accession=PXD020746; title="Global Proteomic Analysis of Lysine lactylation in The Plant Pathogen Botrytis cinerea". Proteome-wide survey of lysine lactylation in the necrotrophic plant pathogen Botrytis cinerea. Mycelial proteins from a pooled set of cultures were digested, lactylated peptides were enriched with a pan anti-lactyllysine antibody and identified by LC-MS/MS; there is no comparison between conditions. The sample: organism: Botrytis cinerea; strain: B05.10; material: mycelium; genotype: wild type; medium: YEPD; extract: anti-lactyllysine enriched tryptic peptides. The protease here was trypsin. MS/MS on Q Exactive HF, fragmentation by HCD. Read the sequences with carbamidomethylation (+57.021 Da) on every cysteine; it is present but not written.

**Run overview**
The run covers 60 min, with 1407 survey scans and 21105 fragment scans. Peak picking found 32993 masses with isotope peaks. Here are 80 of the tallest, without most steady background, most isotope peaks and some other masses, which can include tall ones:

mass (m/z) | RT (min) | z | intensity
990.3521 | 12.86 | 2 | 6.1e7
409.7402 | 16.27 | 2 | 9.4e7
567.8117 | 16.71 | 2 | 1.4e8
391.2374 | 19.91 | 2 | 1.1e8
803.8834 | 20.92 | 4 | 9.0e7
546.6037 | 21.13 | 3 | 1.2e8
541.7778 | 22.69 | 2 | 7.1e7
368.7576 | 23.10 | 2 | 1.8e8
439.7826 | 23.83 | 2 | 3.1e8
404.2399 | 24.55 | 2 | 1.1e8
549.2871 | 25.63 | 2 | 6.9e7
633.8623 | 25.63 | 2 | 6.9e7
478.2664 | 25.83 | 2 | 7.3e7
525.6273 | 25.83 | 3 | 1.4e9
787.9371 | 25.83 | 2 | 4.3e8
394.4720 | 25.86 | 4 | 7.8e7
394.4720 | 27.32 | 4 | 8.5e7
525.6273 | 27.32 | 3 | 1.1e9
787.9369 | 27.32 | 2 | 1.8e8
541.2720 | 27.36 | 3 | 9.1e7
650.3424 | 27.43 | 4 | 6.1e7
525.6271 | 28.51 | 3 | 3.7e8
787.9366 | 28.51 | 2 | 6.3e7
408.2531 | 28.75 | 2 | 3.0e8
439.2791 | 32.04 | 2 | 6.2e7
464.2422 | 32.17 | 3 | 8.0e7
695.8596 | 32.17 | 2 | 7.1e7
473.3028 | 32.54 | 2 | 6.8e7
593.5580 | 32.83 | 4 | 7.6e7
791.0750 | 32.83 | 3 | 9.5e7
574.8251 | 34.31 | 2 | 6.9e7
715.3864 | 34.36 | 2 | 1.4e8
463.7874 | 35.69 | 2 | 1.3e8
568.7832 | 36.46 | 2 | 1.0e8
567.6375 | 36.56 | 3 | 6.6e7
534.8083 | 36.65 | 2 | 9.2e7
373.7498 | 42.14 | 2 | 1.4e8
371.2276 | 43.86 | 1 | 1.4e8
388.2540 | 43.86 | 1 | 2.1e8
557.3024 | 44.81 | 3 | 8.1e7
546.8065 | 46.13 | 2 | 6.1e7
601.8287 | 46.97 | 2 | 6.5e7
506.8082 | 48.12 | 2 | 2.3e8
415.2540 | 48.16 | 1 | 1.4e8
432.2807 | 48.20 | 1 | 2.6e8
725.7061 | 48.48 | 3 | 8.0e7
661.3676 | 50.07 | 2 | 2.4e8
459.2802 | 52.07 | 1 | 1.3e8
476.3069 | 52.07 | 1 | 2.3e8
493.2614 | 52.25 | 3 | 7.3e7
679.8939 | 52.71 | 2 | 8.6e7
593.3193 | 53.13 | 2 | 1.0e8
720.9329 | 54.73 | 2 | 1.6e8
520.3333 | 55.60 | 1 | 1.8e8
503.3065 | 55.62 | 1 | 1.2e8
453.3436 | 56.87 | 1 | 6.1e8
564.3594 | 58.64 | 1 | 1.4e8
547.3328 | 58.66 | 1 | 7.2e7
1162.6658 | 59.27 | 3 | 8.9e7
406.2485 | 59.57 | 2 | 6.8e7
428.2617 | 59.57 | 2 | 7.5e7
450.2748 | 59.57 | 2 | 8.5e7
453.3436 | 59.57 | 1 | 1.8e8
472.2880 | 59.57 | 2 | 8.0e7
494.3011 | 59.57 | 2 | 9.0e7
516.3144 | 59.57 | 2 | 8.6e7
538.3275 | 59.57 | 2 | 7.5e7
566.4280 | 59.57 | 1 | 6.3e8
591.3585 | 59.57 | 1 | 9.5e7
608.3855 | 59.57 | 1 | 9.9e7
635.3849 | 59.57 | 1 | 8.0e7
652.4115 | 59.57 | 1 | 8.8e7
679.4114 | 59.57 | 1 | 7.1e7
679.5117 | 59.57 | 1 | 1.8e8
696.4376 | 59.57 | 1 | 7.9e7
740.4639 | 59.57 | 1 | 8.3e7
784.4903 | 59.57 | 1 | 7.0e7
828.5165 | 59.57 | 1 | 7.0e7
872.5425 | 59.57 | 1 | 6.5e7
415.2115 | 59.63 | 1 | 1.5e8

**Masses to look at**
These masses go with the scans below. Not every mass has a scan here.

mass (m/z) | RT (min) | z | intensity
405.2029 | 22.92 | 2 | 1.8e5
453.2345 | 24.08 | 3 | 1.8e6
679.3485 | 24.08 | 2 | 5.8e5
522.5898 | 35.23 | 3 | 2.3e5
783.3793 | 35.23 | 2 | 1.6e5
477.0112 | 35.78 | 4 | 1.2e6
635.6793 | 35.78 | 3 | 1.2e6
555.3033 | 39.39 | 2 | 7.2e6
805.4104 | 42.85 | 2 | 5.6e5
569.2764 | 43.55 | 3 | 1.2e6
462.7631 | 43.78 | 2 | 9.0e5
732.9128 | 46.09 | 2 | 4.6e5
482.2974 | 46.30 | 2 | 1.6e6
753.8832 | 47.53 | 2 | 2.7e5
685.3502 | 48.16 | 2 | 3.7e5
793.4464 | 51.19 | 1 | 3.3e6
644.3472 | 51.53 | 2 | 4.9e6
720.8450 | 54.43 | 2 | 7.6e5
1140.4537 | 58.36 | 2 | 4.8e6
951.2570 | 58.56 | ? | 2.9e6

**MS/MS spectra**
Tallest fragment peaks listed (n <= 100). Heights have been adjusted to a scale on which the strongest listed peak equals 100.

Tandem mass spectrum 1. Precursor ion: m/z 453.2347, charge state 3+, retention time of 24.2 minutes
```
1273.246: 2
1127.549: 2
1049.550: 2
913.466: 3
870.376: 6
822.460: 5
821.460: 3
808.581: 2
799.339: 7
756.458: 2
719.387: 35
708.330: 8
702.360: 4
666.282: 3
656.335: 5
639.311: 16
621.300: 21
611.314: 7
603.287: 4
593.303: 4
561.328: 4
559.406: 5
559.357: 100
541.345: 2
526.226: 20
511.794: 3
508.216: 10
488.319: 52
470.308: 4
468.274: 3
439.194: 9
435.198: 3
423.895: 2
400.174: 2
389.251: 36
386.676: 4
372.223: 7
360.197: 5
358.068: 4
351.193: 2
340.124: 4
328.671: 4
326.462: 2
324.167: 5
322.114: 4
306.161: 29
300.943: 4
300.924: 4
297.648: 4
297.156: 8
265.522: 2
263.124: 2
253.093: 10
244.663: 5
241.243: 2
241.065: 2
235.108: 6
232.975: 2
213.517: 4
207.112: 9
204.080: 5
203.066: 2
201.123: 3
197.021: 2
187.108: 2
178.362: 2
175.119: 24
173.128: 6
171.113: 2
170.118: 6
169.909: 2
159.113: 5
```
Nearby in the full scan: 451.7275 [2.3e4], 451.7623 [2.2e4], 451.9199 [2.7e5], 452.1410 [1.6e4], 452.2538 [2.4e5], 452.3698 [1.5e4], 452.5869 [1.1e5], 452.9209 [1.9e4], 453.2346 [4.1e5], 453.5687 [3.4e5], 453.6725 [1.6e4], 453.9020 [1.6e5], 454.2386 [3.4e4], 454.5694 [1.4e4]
Best hit: SVHDSLCAVK(+86.04)R - 0.90
Peak identities:
- 175.119: y1
- 389.251: y2
- 488.319: y3
- 244.663: y3 2+
- 559.357: y4
- 719.387: y5
- 360.197: y5 2+
- 187.108: b2
- 324.167: b3
- 439.194: b4
- 526.226: b5
- 639.311: b6
- 799.339: b7
- 400.174: b7 2+
- 870.376: b8
- 372.223: y2-NH3
- 470.308: y3-H2O
- 541.345: y4-H2O
- 702.360: y5-NH3
- 508.216: b5-H2O
- 621.300: b6-H2O
- 159.113: a2
- 611.314: a6
- 171.113: AV internal
- 173.128: SL-CO internal
- 201.123: SL internal
- 203.066: DS internal
- 253.093: HD internal
- 322.114: HDS-H2O internal
- 340.124: HDS internal

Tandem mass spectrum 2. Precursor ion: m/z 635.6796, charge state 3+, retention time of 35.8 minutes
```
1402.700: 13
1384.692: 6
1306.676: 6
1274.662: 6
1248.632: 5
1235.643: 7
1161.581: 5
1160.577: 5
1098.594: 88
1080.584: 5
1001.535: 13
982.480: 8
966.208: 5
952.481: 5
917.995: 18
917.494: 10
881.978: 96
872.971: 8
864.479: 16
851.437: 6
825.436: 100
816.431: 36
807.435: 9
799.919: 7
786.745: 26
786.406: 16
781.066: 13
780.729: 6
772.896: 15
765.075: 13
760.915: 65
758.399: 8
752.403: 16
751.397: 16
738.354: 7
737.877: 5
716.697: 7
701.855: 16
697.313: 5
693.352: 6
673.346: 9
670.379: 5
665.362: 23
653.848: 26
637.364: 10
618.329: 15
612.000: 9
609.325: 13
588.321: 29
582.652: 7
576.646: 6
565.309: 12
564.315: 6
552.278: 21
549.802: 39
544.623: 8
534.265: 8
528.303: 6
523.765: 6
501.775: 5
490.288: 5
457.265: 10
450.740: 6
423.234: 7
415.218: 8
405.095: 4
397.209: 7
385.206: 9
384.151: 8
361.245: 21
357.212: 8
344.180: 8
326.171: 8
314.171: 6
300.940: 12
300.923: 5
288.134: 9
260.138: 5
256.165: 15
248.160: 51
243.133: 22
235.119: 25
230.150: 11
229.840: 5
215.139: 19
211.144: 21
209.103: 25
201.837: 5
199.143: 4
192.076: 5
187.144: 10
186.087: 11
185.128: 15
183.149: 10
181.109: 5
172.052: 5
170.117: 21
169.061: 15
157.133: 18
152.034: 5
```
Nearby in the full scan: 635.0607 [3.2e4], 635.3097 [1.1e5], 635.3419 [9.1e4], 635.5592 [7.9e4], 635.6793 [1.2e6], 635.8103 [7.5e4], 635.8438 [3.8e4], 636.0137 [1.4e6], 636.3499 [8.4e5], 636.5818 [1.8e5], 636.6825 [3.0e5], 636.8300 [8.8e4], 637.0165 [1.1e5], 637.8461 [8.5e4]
Best hit: AALEK(+86.04)AHPHLNFEITK - 0.90
Peak identities:
- 248.160: y2
- 361.245: y3
- 490.288: y4
- 751.397: y6
- 864.479: y7
- 1001.535: y8
- 1098.594: y9
- 549.802: y9 2+
- 1235.643: y10
- 618.329: y10 2+
- 1306.676: y11
- 653.848: y11 2+
- 760.915: y12 2+
- 825.436: y13 2+
- 881.978: y14 2+
- 588.321: y14 3+
- 917.494: y15 2+
- 612.000: y15 3+
- 256.165: b3
- 385.206: b4
- 670.379: b6
- 807.435: b7
- 772.896: b13 2+
- 230.150: y2-H2O
- 1080.584: y9-H2O
- 609.325: y10-H2O 2+
- 752.403: y12-NH3 2+
- 816.431: y13-H2O 2+
- 872.971: y14-H2O 2+
- 357.212: a4
- 157.133: AL-CO internal
- 181.109: AH-CO internal
- 185.128: AL internal
- 187.144: IT-CO internal
- 209.103: AH internal
- 215.139: IT internal
- 235.119: HP internal
- 243.133: LE internal
- 314.171: ALE internal
- 326.171: EK(+86.04)-H2O internal
- 344.180: EK(+86.04) internal
- 397.209: EK(+86.04)A-H2O internal
- 415.218: EK(+86.04)A internal
- 423.234: K(+86.04)AH internal
- 457.265: LEK(+86.04) internal
- 528.303: ALEK(+86.04) internal
- 552.278: EK(+86.04)AH internal
- 738.354: PHLNFE internal
- 917.995: y15 2+ M+1

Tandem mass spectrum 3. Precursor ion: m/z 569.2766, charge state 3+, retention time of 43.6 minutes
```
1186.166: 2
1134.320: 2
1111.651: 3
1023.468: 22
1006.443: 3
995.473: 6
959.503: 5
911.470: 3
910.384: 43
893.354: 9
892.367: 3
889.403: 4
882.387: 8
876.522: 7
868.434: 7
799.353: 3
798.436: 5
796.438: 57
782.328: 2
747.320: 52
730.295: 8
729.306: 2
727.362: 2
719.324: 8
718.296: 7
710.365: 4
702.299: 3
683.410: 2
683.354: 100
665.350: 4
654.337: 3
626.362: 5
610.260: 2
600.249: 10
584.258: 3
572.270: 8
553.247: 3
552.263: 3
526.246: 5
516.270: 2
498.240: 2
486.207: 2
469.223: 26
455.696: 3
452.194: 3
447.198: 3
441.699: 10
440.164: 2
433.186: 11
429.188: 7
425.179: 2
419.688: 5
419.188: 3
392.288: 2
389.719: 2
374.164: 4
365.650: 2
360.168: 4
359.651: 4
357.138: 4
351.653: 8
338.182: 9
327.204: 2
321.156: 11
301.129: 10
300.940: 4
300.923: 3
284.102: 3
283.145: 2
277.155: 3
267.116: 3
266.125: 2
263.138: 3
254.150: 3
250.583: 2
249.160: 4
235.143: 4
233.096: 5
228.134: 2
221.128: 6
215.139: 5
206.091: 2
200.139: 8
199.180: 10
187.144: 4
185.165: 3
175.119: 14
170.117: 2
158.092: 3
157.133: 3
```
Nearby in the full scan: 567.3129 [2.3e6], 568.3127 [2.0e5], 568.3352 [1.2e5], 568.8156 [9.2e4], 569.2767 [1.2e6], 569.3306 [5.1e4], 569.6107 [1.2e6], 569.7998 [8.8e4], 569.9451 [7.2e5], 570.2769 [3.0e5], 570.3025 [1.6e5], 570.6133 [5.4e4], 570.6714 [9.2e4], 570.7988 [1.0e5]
Best hit: YHQGNFYIITMYR - 0.99
Peak identities:
- 175.119: y1
- 338.182: y2
- 469.223: y3
- 683.354: y5
- 796.438: y6
- 959.503: y7
- 301.129: b2
- 429.188: b3
- 486.207: b4
- 600.249: b5
- 747.320: b6
- 374.164: b6 2+
- 910.384: b7
- 455.696: b7 2+
- 1023.468: b8
- 158.092: y1-NH3
- 321.156: y2-NH3
- 452.194: y3-NH3
- 552.263: y4-H2O
- 553.247: y4-NH3
- 665.350: y5-H2O
- 389.719: y6-H2O 2+
- 206.091: b3-H2O 2+
- 729.306: b6-H2O
- 730.295: b6-NH3
- 365.650: b6-NH3 2+
- 892.367: b7-H2O
- 893.354: b7-NH3
- 1006.443: b8-NH3
- 719.324: a6
- 882.387: a7
- 995.473: a8
- 187.144: IT-CO internal
- 215.139: IT internal
- 233.096: TM internal
- 249.160: YI-CO internal
- 266.125: HQ internal
- 277.155: YI internal
- 425.179: NFY internal
- 447.198: QGNF internal

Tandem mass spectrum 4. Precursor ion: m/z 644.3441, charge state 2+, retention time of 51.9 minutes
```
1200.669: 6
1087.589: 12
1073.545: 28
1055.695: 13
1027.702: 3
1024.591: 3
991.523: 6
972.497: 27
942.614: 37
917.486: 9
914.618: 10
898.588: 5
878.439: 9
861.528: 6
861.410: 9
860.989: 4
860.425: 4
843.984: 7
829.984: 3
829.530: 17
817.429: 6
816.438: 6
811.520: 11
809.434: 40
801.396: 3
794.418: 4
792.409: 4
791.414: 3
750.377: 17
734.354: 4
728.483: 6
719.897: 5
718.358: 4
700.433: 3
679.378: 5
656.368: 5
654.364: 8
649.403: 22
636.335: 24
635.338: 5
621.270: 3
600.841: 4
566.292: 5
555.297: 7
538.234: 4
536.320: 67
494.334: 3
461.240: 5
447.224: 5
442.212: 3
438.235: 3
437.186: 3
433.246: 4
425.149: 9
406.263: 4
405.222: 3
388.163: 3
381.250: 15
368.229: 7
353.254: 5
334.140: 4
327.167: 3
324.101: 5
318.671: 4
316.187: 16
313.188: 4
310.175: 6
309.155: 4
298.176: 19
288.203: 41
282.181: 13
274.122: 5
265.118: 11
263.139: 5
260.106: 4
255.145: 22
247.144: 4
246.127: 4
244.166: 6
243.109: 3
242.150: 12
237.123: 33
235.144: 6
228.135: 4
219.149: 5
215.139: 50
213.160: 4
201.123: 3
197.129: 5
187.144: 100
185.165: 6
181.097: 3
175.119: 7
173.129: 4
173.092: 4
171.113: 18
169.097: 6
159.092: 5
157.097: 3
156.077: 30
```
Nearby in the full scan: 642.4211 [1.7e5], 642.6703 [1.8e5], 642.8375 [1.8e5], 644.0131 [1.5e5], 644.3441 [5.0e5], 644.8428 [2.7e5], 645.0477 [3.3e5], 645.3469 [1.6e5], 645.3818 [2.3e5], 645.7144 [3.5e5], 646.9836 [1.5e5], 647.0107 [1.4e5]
Best hit: TLTYCLPAIVH - 0.99
Peak identities:
- 156.077: y1
- 255.145: y2
- 368.229: y3
- 536.320: y5
- 649.403: y6
- 809.434: y7
- 405.222: y7 2+
- 972.497: y8
- 1073.545: y9
- 215.139: b2
- 316.187: b3
- 197.129: b2-H2O
- 298.176: b3-H2O
- 461.240: b4-H2O
- 621.270: b5-H2O
- 734.354: b6-H2O
- 187.144: a2
- 635.338: precursor-H2O 2+
- 169.097: PA internal
- 185.165: IV-CO internal
- 213.160: IV internal
- 237.123: TY-CO internal
- 246.127: CL-CO internal
- 265.118: TY internal
- 274.122: CL internal
- 282.181: LPA internal
- 324.101: YC internal
- 381.250: PAIV internal
- 425.149: TYC internal
- 437.186: YCL internal
- 442.212: CLPA internal
- 538.234: LTYC internal

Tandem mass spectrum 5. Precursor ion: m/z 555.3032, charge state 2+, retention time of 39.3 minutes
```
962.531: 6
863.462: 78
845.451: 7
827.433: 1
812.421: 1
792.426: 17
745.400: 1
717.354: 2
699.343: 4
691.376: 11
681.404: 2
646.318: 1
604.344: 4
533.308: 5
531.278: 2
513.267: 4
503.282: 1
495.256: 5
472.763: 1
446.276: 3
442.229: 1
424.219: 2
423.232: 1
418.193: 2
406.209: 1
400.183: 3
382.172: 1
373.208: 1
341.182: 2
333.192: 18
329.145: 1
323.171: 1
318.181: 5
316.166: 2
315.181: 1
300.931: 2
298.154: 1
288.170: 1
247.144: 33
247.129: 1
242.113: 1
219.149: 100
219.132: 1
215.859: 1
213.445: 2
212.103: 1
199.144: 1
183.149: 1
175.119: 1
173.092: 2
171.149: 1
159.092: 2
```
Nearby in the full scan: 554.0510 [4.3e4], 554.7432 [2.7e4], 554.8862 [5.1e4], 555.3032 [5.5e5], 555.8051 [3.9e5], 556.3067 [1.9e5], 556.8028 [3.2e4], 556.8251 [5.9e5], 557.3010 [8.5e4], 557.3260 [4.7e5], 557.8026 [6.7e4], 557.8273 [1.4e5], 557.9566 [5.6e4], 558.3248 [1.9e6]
Best hit: FVATSASIWK - 0.99
Peak identities:
- 333.192: y2
- 446.276: y3
- 533.308: y4
- 604.344: y5
- 691.376: y6
- 792.426: y7
- 863.462: y8
- 962.531: y9
- 247.144: b2
- 318.181: b3
- 315.181: y2-H2O
- 316.166: y2-NH3
- 845.451: y8-H2O
- 423.232: y8-H2O 2+
- 472.763: y9-H2O 2+
- 646.318: b7-H2O
- 219.149: a2
- 173.092: AT internal
- 159.092: imm. W

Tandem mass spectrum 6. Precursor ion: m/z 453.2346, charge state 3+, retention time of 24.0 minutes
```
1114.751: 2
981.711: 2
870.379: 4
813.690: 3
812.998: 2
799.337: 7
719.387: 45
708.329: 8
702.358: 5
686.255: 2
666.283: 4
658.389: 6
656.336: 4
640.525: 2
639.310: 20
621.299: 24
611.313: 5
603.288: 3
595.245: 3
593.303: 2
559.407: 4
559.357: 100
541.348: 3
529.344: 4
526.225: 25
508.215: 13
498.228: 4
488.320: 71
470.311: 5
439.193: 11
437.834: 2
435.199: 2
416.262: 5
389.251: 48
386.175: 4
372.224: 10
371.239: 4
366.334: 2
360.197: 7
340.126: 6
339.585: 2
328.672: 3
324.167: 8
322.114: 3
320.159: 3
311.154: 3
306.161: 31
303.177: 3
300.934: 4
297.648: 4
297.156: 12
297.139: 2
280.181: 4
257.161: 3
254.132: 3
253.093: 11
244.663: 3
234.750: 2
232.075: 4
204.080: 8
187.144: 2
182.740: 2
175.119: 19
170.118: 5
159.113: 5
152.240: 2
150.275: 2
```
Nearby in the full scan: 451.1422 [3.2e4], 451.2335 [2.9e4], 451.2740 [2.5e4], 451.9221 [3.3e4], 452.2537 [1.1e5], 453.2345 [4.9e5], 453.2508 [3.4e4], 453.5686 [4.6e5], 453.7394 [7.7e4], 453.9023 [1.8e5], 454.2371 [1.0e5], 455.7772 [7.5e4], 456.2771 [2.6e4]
Same precursor as scan 1 and at about the same time. Recurring here: scan 1's b8, y1, y2, y3, y3 2+, y4, y5 and y5 2+.
Best hit: SVHDSLCAVK(+86.04)R - 0.90
Peak identities:
- 175.119: y1
- 389.251: y2
- 488.320: y3
- 244.663: y3 2+
- 559.357: y4
- 280.181: y4 2+
- 719.387: y5
- 360.197: y5 2+
- 324.167: b3
- 439.193: b4
- 526.225: b5
- 639.310: b6
- 320.159: b6 2+
- 799.337: b7
- 870.379: b8
- 371.239: y2-H2O
- 372.224: y2-NH3
- 470.311: y3-H2O
- 541.348: y4-H2O
- 702.358: y5-NH3
- 508.215: b5-H2O
- 621.299: b6-H2O
- 311.154: b6-H2O 2+
- 159.113: a2
- 498.228: a5
- 611.313: a6
- 204.080: CA-CO internal
- 232.075: CA internal
- 253.093: HD internal
- 322.114: HDS-H2O internal
- 340.126: HDS internal

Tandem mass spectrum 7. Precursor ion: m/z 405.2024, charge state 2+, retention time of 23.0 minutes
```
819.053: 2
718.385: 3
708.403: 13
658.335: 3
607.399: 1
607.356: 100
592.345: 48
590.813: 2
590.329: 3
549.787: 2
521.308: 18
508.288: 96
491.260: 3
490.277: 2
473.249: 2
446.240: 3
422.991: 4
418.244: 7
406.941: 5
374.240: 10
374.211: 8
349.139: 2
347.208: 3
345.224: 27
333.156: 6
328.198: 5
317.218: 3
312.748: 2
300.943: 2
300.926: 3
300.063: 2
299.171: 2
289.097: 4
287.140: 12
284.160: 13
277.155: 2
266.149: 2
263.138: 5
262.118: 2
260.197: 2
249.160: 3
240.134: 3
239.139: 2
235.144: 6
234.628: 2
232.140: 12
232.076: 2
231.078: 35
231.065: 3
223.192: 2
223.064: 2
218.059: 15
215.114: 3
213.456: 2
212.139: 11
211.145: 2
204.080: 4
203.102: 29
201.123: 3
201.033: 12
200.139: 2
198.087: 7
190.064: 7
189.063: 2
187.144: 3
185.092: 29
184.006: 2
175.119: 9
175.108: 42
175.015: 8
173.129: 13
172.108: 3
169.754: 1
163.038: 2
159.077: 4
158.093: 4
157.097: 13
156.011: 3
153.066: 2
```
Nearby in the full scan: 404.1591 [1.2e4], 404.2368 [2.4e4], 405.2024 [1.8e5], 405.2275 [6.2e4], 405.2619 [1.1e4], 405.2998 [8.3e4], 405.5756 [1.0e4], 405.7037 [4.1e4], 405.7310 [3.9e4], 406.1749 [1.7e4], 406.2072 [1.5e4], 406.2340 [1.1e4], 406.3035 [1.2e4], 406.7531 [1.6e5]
Best hit: GCAFGGIK - 0.90
Peak identities:
- 260.197: y2
- 317.218: y3
- 374.240: y4
- 521.308: y5
- 592.345: y6
- 218.059: b2
- 289.097: b3
- 190.064: a2

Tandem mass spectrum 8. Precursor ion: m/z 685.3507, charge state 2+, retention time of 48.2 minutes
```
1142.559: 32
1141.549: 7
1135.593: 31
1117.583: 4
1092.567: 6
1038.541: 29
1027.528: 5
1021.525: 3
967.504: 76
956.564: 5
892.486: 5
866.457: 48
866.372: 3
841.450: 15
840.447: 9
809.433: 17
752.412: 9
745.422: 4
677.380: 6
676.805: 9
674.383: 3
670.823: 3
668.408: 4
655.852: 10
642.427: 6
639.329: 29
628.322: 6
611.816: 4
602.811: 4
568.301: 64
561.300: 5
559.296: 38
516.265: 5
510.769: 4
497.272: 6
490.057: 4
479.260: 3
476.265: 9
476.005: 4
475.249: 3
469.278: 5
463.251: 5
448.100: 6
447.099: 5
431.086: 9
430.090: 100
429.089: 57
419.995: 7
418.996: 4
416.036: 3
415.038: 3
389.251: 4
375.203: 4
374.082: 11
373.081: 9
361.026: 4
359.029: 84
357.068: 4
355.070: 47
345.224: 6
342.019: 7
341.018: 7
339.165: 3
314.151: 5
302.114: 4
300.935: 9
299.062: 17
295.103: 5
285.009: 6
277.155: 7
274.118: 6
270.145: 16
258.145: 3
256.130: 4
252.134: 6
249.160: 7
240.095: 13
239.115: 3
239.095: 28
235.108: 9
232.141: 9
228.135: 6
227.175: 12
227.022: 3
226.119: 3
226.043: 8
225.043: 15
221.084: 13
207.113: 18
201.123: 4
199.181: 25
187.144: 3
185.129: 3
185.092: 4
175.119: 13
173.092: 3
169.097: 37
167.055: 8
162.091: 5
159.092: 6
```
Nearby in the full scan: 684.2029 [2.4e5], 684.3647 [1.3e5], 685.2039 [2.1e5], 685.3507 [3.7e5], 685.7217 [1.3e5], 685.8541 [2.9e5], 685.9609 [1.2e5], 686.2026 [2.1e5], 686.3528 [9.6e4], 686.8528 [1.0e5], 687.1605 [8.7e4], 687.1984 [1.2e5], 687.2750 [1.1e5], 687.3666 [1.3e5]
Best hit: FSPATGGIYMLGR - 0.99
Peak identities:
- 175.119: y1
- 232.141: y2
- 345.224: y3
- 476.265: y4
- 639.329: y5
- 752.412: y6
- 809.433: y7
- 866.457: y8
- 967.504: y9
- 1038.541: y10
- 1135.593: y11
- 568.301: y11 2+
- 611.816: y12 2+
- 235.108: b2
- 475.249: y9-H2O 2+
- 510.769: y10-H2O 2+
- 1117.583: y11-H2O
- 559.296: y11-H2O 2+
- 602.811: y12-H2O 2+
- 314.151: b3-H2O
- 207.113: a2
- 228.135: GGI internal
- 252.134: PAT-H2O internal
- 256.130: SPA internal
- 270.145: PAT internal
- 497.272: PATGGI internal

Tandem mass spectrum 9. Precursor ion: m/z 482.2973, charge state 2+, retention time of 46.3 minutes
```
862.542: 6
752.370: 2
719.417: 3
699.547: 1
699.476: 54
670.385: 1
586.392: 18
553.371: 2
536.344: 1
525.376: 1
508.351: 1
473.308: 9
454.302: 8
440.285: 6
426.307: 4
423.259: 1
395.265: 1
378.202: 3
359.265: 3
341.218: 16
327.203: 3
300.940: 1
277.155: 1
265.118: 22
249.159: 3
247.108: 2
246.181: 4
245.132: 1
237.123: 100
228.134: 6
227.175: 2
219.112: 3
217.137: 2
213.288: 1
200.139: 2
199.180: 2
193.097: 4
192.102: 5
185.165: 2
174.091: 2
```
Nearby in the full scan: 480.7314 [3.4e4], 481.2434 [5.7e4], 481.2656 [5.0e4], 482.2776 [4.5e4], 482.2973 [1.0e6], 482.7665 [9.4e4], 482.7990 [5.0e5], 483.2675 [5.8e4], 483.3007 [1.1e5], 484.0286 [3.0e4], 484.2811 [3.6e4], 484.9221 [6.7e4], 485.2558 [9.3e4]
Best hit: TYLLNLVK - 0.99
Peak identities:
- 246.181: y2
- 359.265: y3
- 473.308: y4
- 586.392: y5
- 699.476: y6
- 862.542: y7
- 265.118: b2
- 378.202: b3
- 423.259: y7-NH3 2+
- 247.108: b2-H2O
- 237.123: a2
- 199.180: LL-CO internal
- 200.139: LN-CO internal
- 227.175: LL internal
- 228.134: LN internal
- 249.159: YL-CO internal
- 277.155: YL internal
- 327.203: NLV internal
- 341.218: LLN internal
- 440.285: LNLV internal
- 454.302: LLNL internal

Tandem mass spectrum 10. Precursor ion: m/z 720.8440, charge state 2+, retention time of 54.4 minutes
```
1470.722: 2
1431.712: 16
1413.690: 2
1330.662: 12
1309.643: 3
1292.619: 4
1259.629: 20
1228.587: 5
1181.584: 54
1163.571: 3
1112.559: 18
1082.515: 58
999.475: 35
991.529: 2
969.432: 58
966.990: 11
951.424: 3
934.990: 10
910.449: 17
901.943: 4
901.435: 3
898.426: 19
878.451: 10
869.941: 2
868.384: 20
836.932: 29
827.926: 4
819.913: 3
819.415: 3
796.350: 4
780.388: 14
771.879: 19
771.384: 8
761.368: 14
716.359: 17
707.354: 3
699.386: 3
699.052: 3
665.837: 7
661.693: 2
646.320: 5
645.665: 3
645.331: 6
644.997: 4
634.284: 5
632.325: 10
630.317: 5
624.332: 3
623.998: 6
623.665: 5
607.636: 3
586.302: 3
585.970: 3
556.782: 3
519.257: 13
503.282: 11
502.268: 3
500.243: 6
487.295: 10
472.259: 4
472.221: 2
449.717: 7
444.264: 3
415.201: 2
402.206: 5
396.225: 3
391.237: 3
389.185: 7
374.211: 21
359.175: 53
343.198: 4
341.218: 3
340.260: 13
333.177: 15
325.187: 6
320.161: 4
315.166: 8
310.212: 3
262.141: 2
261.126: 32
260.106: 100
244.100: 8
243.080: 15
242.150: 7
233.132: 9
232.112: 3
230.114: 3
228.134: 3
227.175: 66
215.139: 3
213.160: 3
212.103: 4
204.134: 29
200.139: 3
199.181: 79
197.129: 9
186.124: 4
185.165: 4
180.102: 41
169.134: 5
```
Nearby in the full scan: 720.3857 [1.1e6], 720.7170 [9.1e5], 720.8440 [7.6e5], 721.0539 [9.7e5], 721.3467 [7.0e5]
Best hit: MQVITFSDWADK - 0.99
Peak identities:
- 262.141: y2
- 333.177: y3
- 519.257: y4
- 634.284: y5
- 868.384: y7
- 969.432: y8
- 1082.515: y9
- 1181.584: y10
- 1309.643: y11
- 260.106: b2
- 359.175: b3
- 472.259: b4
- 315.166: y3-H2O
- 951.424: y8-H2O
- 1163.571: y10-H2O
- 1292.619: y11-NH3
- 646.320: y11-H2O 2+
- 243.080: b2-NH3
- 232.112: a2
- 444.264: a4
- 341.218: QVI internal
Probable co-eluting peptide: ILLM(+15.99)LQTAFITHEEGLEGK [z=3] - y2 204.134, b2 227.175, b3 340.260, b4 487.295, y5 503.282, y6 632.325, y7 761.368, y8 898.426, y9 999.475, y10 1112.559, y11 1259.629, y12 1330.662, y13 1431.712

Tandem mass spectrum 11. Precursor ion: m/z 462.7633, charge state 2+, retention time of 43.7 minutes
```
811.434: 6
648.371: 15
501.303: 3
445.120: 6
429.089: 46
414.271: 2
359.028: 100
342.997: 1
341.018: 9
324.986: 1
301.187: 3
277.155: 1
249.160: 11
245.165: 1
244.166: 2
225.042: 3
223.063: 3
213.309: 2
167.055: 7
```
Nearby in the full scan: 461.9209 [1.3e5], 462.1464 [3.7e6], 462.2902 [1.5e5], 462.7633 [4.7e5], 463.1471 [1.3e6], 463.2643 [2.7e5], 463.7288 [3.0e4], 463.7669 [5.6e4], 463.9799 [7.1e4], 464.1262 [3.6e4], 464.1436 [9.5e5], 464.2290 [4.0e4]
Best hit: LYFSLGPK - 0.98
Peak identities:
- 244.166: y2
- 301.187: y3
- 414.271: y4
- 501.303: y5
- 648.371: y6
- 811.434: y7
- 277.155: b2
- 249.160: a2

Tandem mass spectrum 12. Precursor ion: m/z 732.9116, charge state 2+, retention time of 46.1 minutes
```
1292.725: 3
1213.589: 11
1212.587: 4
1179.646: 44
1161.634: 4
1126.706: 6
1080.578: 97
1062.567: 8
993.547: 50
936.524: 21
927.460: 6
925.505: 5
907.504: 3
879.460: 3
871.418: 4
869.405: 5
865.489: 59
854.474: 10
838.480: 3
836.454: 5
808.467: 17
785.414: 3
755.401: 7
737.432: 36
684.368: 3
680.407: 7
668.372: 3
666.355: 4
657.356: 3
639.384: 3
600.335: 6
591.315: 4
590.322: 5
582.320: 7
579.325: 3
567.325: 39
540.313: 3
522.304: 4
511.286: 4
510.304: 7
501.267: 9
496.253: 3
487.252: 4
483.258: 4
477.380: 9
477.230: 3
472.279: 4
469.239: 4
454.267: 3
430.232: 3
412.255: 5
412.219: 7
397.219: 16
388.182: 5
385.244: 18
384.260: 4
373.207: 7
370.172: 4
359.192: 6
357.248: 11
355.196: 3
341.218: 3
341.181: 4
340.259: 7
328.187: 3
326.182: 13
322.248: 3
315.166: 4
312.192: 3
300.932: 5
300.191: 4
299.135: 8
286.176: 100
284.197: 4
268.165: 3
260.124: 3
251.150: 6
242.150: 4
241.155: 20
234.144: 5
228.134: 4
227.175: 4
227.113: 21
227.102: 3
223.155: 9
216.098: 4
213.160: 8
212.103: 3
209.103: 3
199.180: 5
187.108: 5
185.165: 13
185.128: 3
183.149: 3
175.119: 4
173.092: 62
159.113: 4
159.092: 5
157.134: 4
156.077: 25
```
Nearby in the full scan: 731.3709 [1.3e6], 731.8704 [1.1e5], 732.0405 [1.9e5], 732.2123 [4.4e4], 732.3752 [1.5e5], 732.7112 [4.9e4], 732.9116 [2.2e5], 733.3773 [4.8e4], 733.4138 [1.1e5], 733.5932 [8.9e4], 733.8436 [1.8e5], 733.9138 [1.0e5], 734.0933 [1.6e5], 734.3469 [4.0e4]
Best hit: TAIVSGAGAGIGLAVAH - 0.99
Peak identities:
- 156.077: y1
- 227.113: y2
- 326.182: y3
- 397.219: y4
- 510.304: y5
- 567.325: y6
- 680.407: y7
- 737.432: y8
- 808.467: y9
- 865.489: y10
- 936.524: y11
- 993.547: y12
- 1080.578: y13
- 1179.646: y14
- 590.322: y14 2+
- 1292.725: y15
- 173.092: b2
- 286.176: b3
- 385.244: b4
- 472.279: b5
- 600.335: b7
- 657.356: b8
- 785.414: b10
- 209.103: y2-H2O
- 1062.567: y13-H2O
- 1161.634: y14-H2O
- 268.165: b3-H2O
- 454.267: b5-H2O
- 511.286: b6-H2O
- 582.320: b7-H2O
- 357.248: a4
- 157.134: AI-CO internal
- 159.113: VS-CO internal
- 185.128: AI internal
- 185.165: IV-CO internal
- 187.108: VS internal
- 213.160: IV internal
- 216.098: SGA internal
- 228.134: GIG internal
- 242.150: AGI internal
- 284.197: AIV internal
- 300.191: IVS internal
- 315.166: VSGA internal
- 341.218: GIGL internal

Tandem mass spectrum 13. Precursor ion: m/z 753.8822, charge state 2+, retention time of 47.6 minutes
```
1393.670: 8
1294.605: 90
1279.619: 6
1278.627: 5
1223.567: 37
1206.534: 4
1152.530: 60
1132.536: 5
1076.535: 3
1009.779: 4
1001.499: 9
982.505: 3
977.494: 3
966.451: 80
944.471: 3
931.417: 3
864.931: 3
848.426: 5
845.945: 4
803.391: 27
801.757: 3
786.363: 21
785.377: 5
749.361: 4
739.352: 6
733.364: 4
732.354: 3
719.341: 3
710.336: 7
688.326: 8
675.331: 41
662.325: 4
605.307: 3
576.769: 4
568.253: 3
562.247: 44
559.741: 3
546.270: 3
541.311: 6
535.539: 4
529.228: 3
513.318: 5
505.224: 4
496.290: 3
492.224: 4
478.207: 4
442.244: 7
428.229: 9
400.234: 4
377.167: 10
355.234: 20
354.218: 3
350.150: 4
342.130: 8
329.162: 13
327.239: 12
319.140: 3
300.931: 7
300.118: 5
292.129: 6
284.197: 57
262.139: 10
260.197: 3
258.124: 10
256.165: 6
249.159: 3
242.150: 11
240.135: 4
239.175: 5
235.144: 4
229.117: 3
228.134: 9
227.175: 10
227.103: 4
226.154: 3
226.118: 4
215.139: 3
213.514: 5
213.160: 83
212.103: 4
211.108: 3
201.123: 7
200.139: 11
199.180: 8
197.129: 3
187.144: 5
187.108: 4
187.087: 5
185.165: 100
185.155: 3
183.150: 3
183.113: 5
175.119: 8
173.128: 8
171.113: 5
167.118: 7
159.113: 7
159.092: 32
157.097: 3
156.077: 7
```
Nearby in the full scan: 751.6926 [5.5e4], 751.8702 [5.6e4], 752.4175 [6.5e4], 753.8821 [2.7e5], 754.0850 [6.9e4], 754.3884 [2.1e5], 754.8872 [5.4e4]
Best hit: IVAAWYQLGQDDK - 0.99
Peak identities:
- 262.139: y2
- 377.167: y3
- 505.224: y4
- 562.247: y5
- 675.331: y6
- 803.391: y7
- 966.451: y8
- 1152.530: y9
- 576.769: y9 2+
- 1223.567: y10
- 1294.605: y11
- 1393.670: y12
- 213.160: b2
- 284.197: b3
- 355.234: b4
- 541.311: b5
- 329.162: y6-H2O 2+
- 785.377: y7-H2O
- 786.363: y7-NH3
- 568.253: y9-NH3 2+
- 1206.534: y10-NH3
- 185.165: a2
- 327.239: a4
- 513.318: a5
- 171.113: VA internal
- 242.150: QL internal
- 258.124: AW internal
- 292.129: YQ internal
- 350.150: WY internal
- 428.229: VAAW internal
- 478.207: WYQ internal
- 492.224: AAWY internal
- 159.092: imm. W

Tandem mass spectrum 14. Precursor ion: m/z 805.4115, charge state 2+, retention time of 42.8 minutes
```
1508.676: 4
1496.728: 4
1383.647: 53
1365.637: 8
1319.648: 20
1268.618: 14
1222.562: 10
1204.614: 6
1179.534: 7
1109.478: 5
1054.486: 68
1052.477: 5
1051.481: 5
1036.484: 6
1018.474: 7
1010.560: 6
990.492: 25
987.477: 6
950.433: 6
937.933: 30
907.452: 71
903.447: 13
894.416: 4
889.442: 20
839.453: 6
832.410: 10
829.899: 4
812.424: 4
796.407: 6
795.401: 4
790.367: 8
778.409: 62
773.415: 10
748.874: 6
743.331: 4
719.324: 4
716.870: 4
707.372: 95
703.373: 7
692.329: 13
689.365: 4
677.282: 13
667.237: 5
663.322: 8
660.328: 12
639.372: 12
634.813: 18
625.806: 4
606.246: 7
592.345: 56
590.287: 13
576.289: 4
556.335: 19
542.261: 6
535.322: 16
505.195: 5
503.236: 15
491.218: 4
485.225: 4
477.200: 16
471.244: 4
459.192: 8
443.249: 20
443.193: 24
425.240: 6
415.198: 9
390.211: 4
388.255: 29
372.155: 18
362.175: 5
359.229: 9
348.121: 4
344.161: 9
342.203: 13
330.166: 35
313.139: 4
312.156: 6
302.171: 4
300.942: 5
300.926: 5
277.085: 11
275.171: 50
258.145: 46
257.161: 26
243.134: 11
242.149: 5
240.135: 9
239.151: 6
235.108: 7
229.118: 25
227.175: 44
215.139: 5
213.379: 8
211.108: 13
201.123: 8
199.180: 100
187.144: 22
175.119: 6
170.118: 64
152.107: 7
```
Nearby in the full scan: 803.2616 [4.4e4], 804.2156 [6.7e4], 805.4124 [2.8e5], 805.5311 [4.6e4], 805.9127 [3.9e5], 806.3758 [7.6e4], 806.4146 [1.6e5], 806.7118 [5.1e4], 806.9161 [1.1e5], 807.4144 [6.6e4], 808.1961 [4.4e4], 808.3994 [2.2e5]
Best hit: ILDK(+86.04)M(+15.99)EADGFIQK - 0.90
Peak identities:
- 275.171: y2
- 388.255: y3
- 535.322: y4
- 592.345: y5
- 707.372: y6
- 778.409: y7
- 907.452: y8
- 1054.486: y9
- 1268.618: y10
- 634.813: y10 2+
- 1383.647: y11
- 692.329: y11 2+
- 1496.728: y12
- 748.874: y12 2+
- 227.175: b2
- 342.203: b3
- 556.335: b4
- 703.373: b5
- 832.410: b6
- 903.447: b7
- 1018.474: b8
- 1222.562: b10
- 257.161: y2-H2O
- 258.145: y2-NH3
- 689.365: y6-H2O
- 889.442: y8-H2O
- 990.492: y9-CH4SO
- 1036.484: y9-H2O
- 1204.614: y10-CH4SO
- 625.806: y10-H2O 2+
- 1319.648: y11-CH4SO
- 1365.637: y11-H2O
- 660.328: y11-CH4SO 2+
- 716.870: y12-CH4SO 2+
- 639.372: b5-CH4SO
- 839.453: b7-CH4SO
- 199.180: a2
- 773.415: precursor-CH4SO 2+
- 796.407: precursor-H2O 2+
- 201.123: LD-CO internal
- 229.118: LD internal
- 242.149: IQ internal
- 277.085: M(+15.99)E internal
- 302.171: DK(+86.04)-CO internal
- 330.166: DK(+86.04) internal
- 348.121: M(+15.99)EA internal
- 362.175: K(+86.04)M(+15.99) internal
- 443.249: LDK(+86.04) internal
- 477.200: DK(+86.04)M(+15.99) internal
- 491.218: K(+86.04)M(+15.99)E internal
- 590.287: LDK(+86.04)M(+15.99) internal
- 606.246: DK(+86.04)M(+15.99)E internal

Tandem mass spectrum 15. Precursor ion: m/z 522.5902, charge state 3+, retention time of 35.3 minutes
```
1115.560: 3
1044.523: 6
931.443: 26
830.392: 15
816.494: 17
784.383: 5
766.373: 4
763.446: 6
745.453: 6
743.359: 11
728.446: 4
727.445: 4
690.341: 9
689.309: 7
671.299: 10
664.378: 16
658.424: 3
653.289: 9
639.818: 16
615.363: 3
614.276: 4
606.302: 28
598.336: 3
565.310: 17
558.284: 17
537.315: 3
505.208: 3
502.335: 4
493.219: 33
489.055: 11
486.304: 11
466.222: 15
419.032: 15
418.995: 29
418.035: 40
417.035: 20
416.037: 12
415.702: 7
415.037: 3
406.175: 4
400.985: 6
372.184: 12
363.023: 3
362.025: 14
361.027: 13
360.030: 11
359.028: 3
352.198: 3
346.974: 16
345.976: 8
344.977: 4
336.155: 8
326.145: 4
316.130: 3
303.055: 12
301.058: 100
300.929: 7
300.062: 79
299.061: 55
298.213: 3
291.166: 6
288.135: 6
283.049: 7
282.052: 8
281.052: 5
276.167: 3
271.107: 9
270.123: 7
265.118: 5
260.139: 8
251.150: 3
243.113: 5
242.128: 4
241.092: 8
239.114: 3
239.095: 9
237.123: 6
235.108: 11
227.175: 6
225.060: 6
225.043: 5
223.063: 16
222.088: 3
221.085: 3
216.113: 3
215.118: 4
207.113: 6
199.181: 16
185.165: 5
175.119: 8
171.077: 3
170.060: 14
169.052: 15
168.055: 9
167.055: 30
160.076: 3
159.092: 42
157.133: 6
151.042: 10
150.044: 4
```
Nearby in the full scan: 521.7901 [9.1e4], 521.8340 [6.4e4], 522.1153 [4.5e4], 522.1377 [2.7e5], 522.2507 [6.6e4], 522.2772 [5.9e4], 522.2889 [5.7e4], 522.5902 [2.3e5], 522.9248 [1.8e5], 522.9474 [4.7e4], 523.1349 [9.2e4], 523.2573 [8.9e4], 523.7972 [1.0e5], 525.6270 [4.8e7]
Best hit: WTYAITSHLGCTR - 0.99
Peak identities:
- 175.119: y1
- 276.167: y2
- 493.219: y4
- 606.302: y5
- 743.359: y6
- 372.184: y6 2+
- 830.392: y7
- 415.702: y7 2+
- 931.443: y8
- 466.222: y8 2+
- 1044.523: y9
- 1115.560: y10
- 558.284: y10 2+
- 639.818: y11 2+
- 690.341: y12 2+
- 288.135: b2
- 270.123: b2-H2O
- 260.139: a2
- 326.145: TSH internal
- 336.155: TYA internal
- 159.092: imm. W

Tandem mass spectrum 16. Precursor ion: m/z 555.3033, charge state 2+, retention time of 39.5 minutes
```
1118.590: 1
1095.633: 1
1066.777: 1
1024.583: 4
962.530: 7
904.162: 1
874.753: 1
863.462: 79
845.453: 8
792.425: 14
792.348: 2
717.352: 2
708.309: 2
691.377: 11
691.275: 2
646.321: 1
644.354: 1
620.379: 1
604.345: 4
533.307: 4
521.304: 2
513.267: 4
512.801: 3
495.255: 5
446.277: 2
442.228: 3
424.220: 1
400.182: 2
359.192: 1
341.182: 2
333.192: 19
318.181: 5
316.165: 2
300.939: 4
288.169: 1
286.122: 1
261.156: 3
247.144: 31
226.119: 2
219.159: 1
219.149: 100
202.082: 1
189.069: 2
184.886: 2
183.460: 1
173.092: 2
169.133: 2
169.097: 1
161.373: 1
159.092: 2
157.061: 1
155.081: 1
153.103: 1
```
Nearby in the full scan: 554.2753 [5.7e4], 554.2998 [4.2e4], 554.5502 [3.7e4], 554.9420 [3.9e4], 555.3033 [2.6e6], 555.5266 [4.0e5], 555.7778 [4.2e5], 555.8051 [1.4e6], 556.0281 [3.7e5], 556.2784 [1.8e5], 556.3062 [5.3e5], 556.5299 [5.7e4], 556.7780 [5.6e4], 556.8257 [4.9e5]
Same precursor as scan 5 and at about the same time. The peaks in common include scan 5's y2, y3, y4, y5, y6, y7, y8 and y9.
Best hit: FVATSASIWK - 0.99
Peak identities:
- 333.192: y2
- 446.277: y3
- 533.307: y4
- 604.345: y5
- 691.377: y6
- 792.425: y7
- 863.462: y8
- 962.530: y9
- 247.144: b2
- 318.181: b3
- 316.165: y2-NH3
- 845.453: y8-H2O
- 646.321: b7-H2O
- 219.149: a2
- 155.081: AT-H2O internal
- 173.092: AT internal
- 359.192: VATS internal
- 159.092: imm. W

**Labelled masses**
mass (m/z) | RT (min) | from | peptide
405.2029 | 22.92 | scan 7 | GCAFGGIK
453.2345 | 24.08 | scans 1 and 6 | SVHDSLCAVK(+86.04)R
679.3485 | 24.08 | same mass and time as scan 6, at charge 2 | SVHDSLCAVK(+86.04)R
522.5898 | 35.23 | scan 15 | WTYAITSHLGCTR
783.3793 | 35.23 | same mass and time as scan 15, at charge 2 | WTYAITSHLGCTR
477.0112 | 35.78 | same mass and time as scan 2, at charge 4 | AALEK(+86.04)AHPHLNFEITK
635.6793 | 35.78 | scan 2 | AALEK(+86.04)AHPHLNFEITK
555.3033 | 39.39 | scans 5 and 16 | FVATSASIWK
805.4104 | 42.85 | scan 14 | ILDK(+86.04)M(+15.99)EADGFIQK
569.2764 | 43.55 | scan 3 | YHQGNFYIITMYR
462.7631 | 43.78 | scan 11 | LYFSLGPK
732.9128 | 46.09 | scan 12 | TAIVSGAGAGIGLAVAH
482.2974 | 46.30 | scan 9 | TYLLNLVK
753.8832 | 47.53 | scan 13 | IVAAWYQLGQDDK
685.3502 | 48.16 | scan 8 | FSPATGGIYMLGR
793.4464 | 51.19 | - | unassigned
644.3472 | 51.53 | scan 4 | TLTYCLPAIVH
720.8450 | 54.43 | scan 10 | MQVITFSDWADK
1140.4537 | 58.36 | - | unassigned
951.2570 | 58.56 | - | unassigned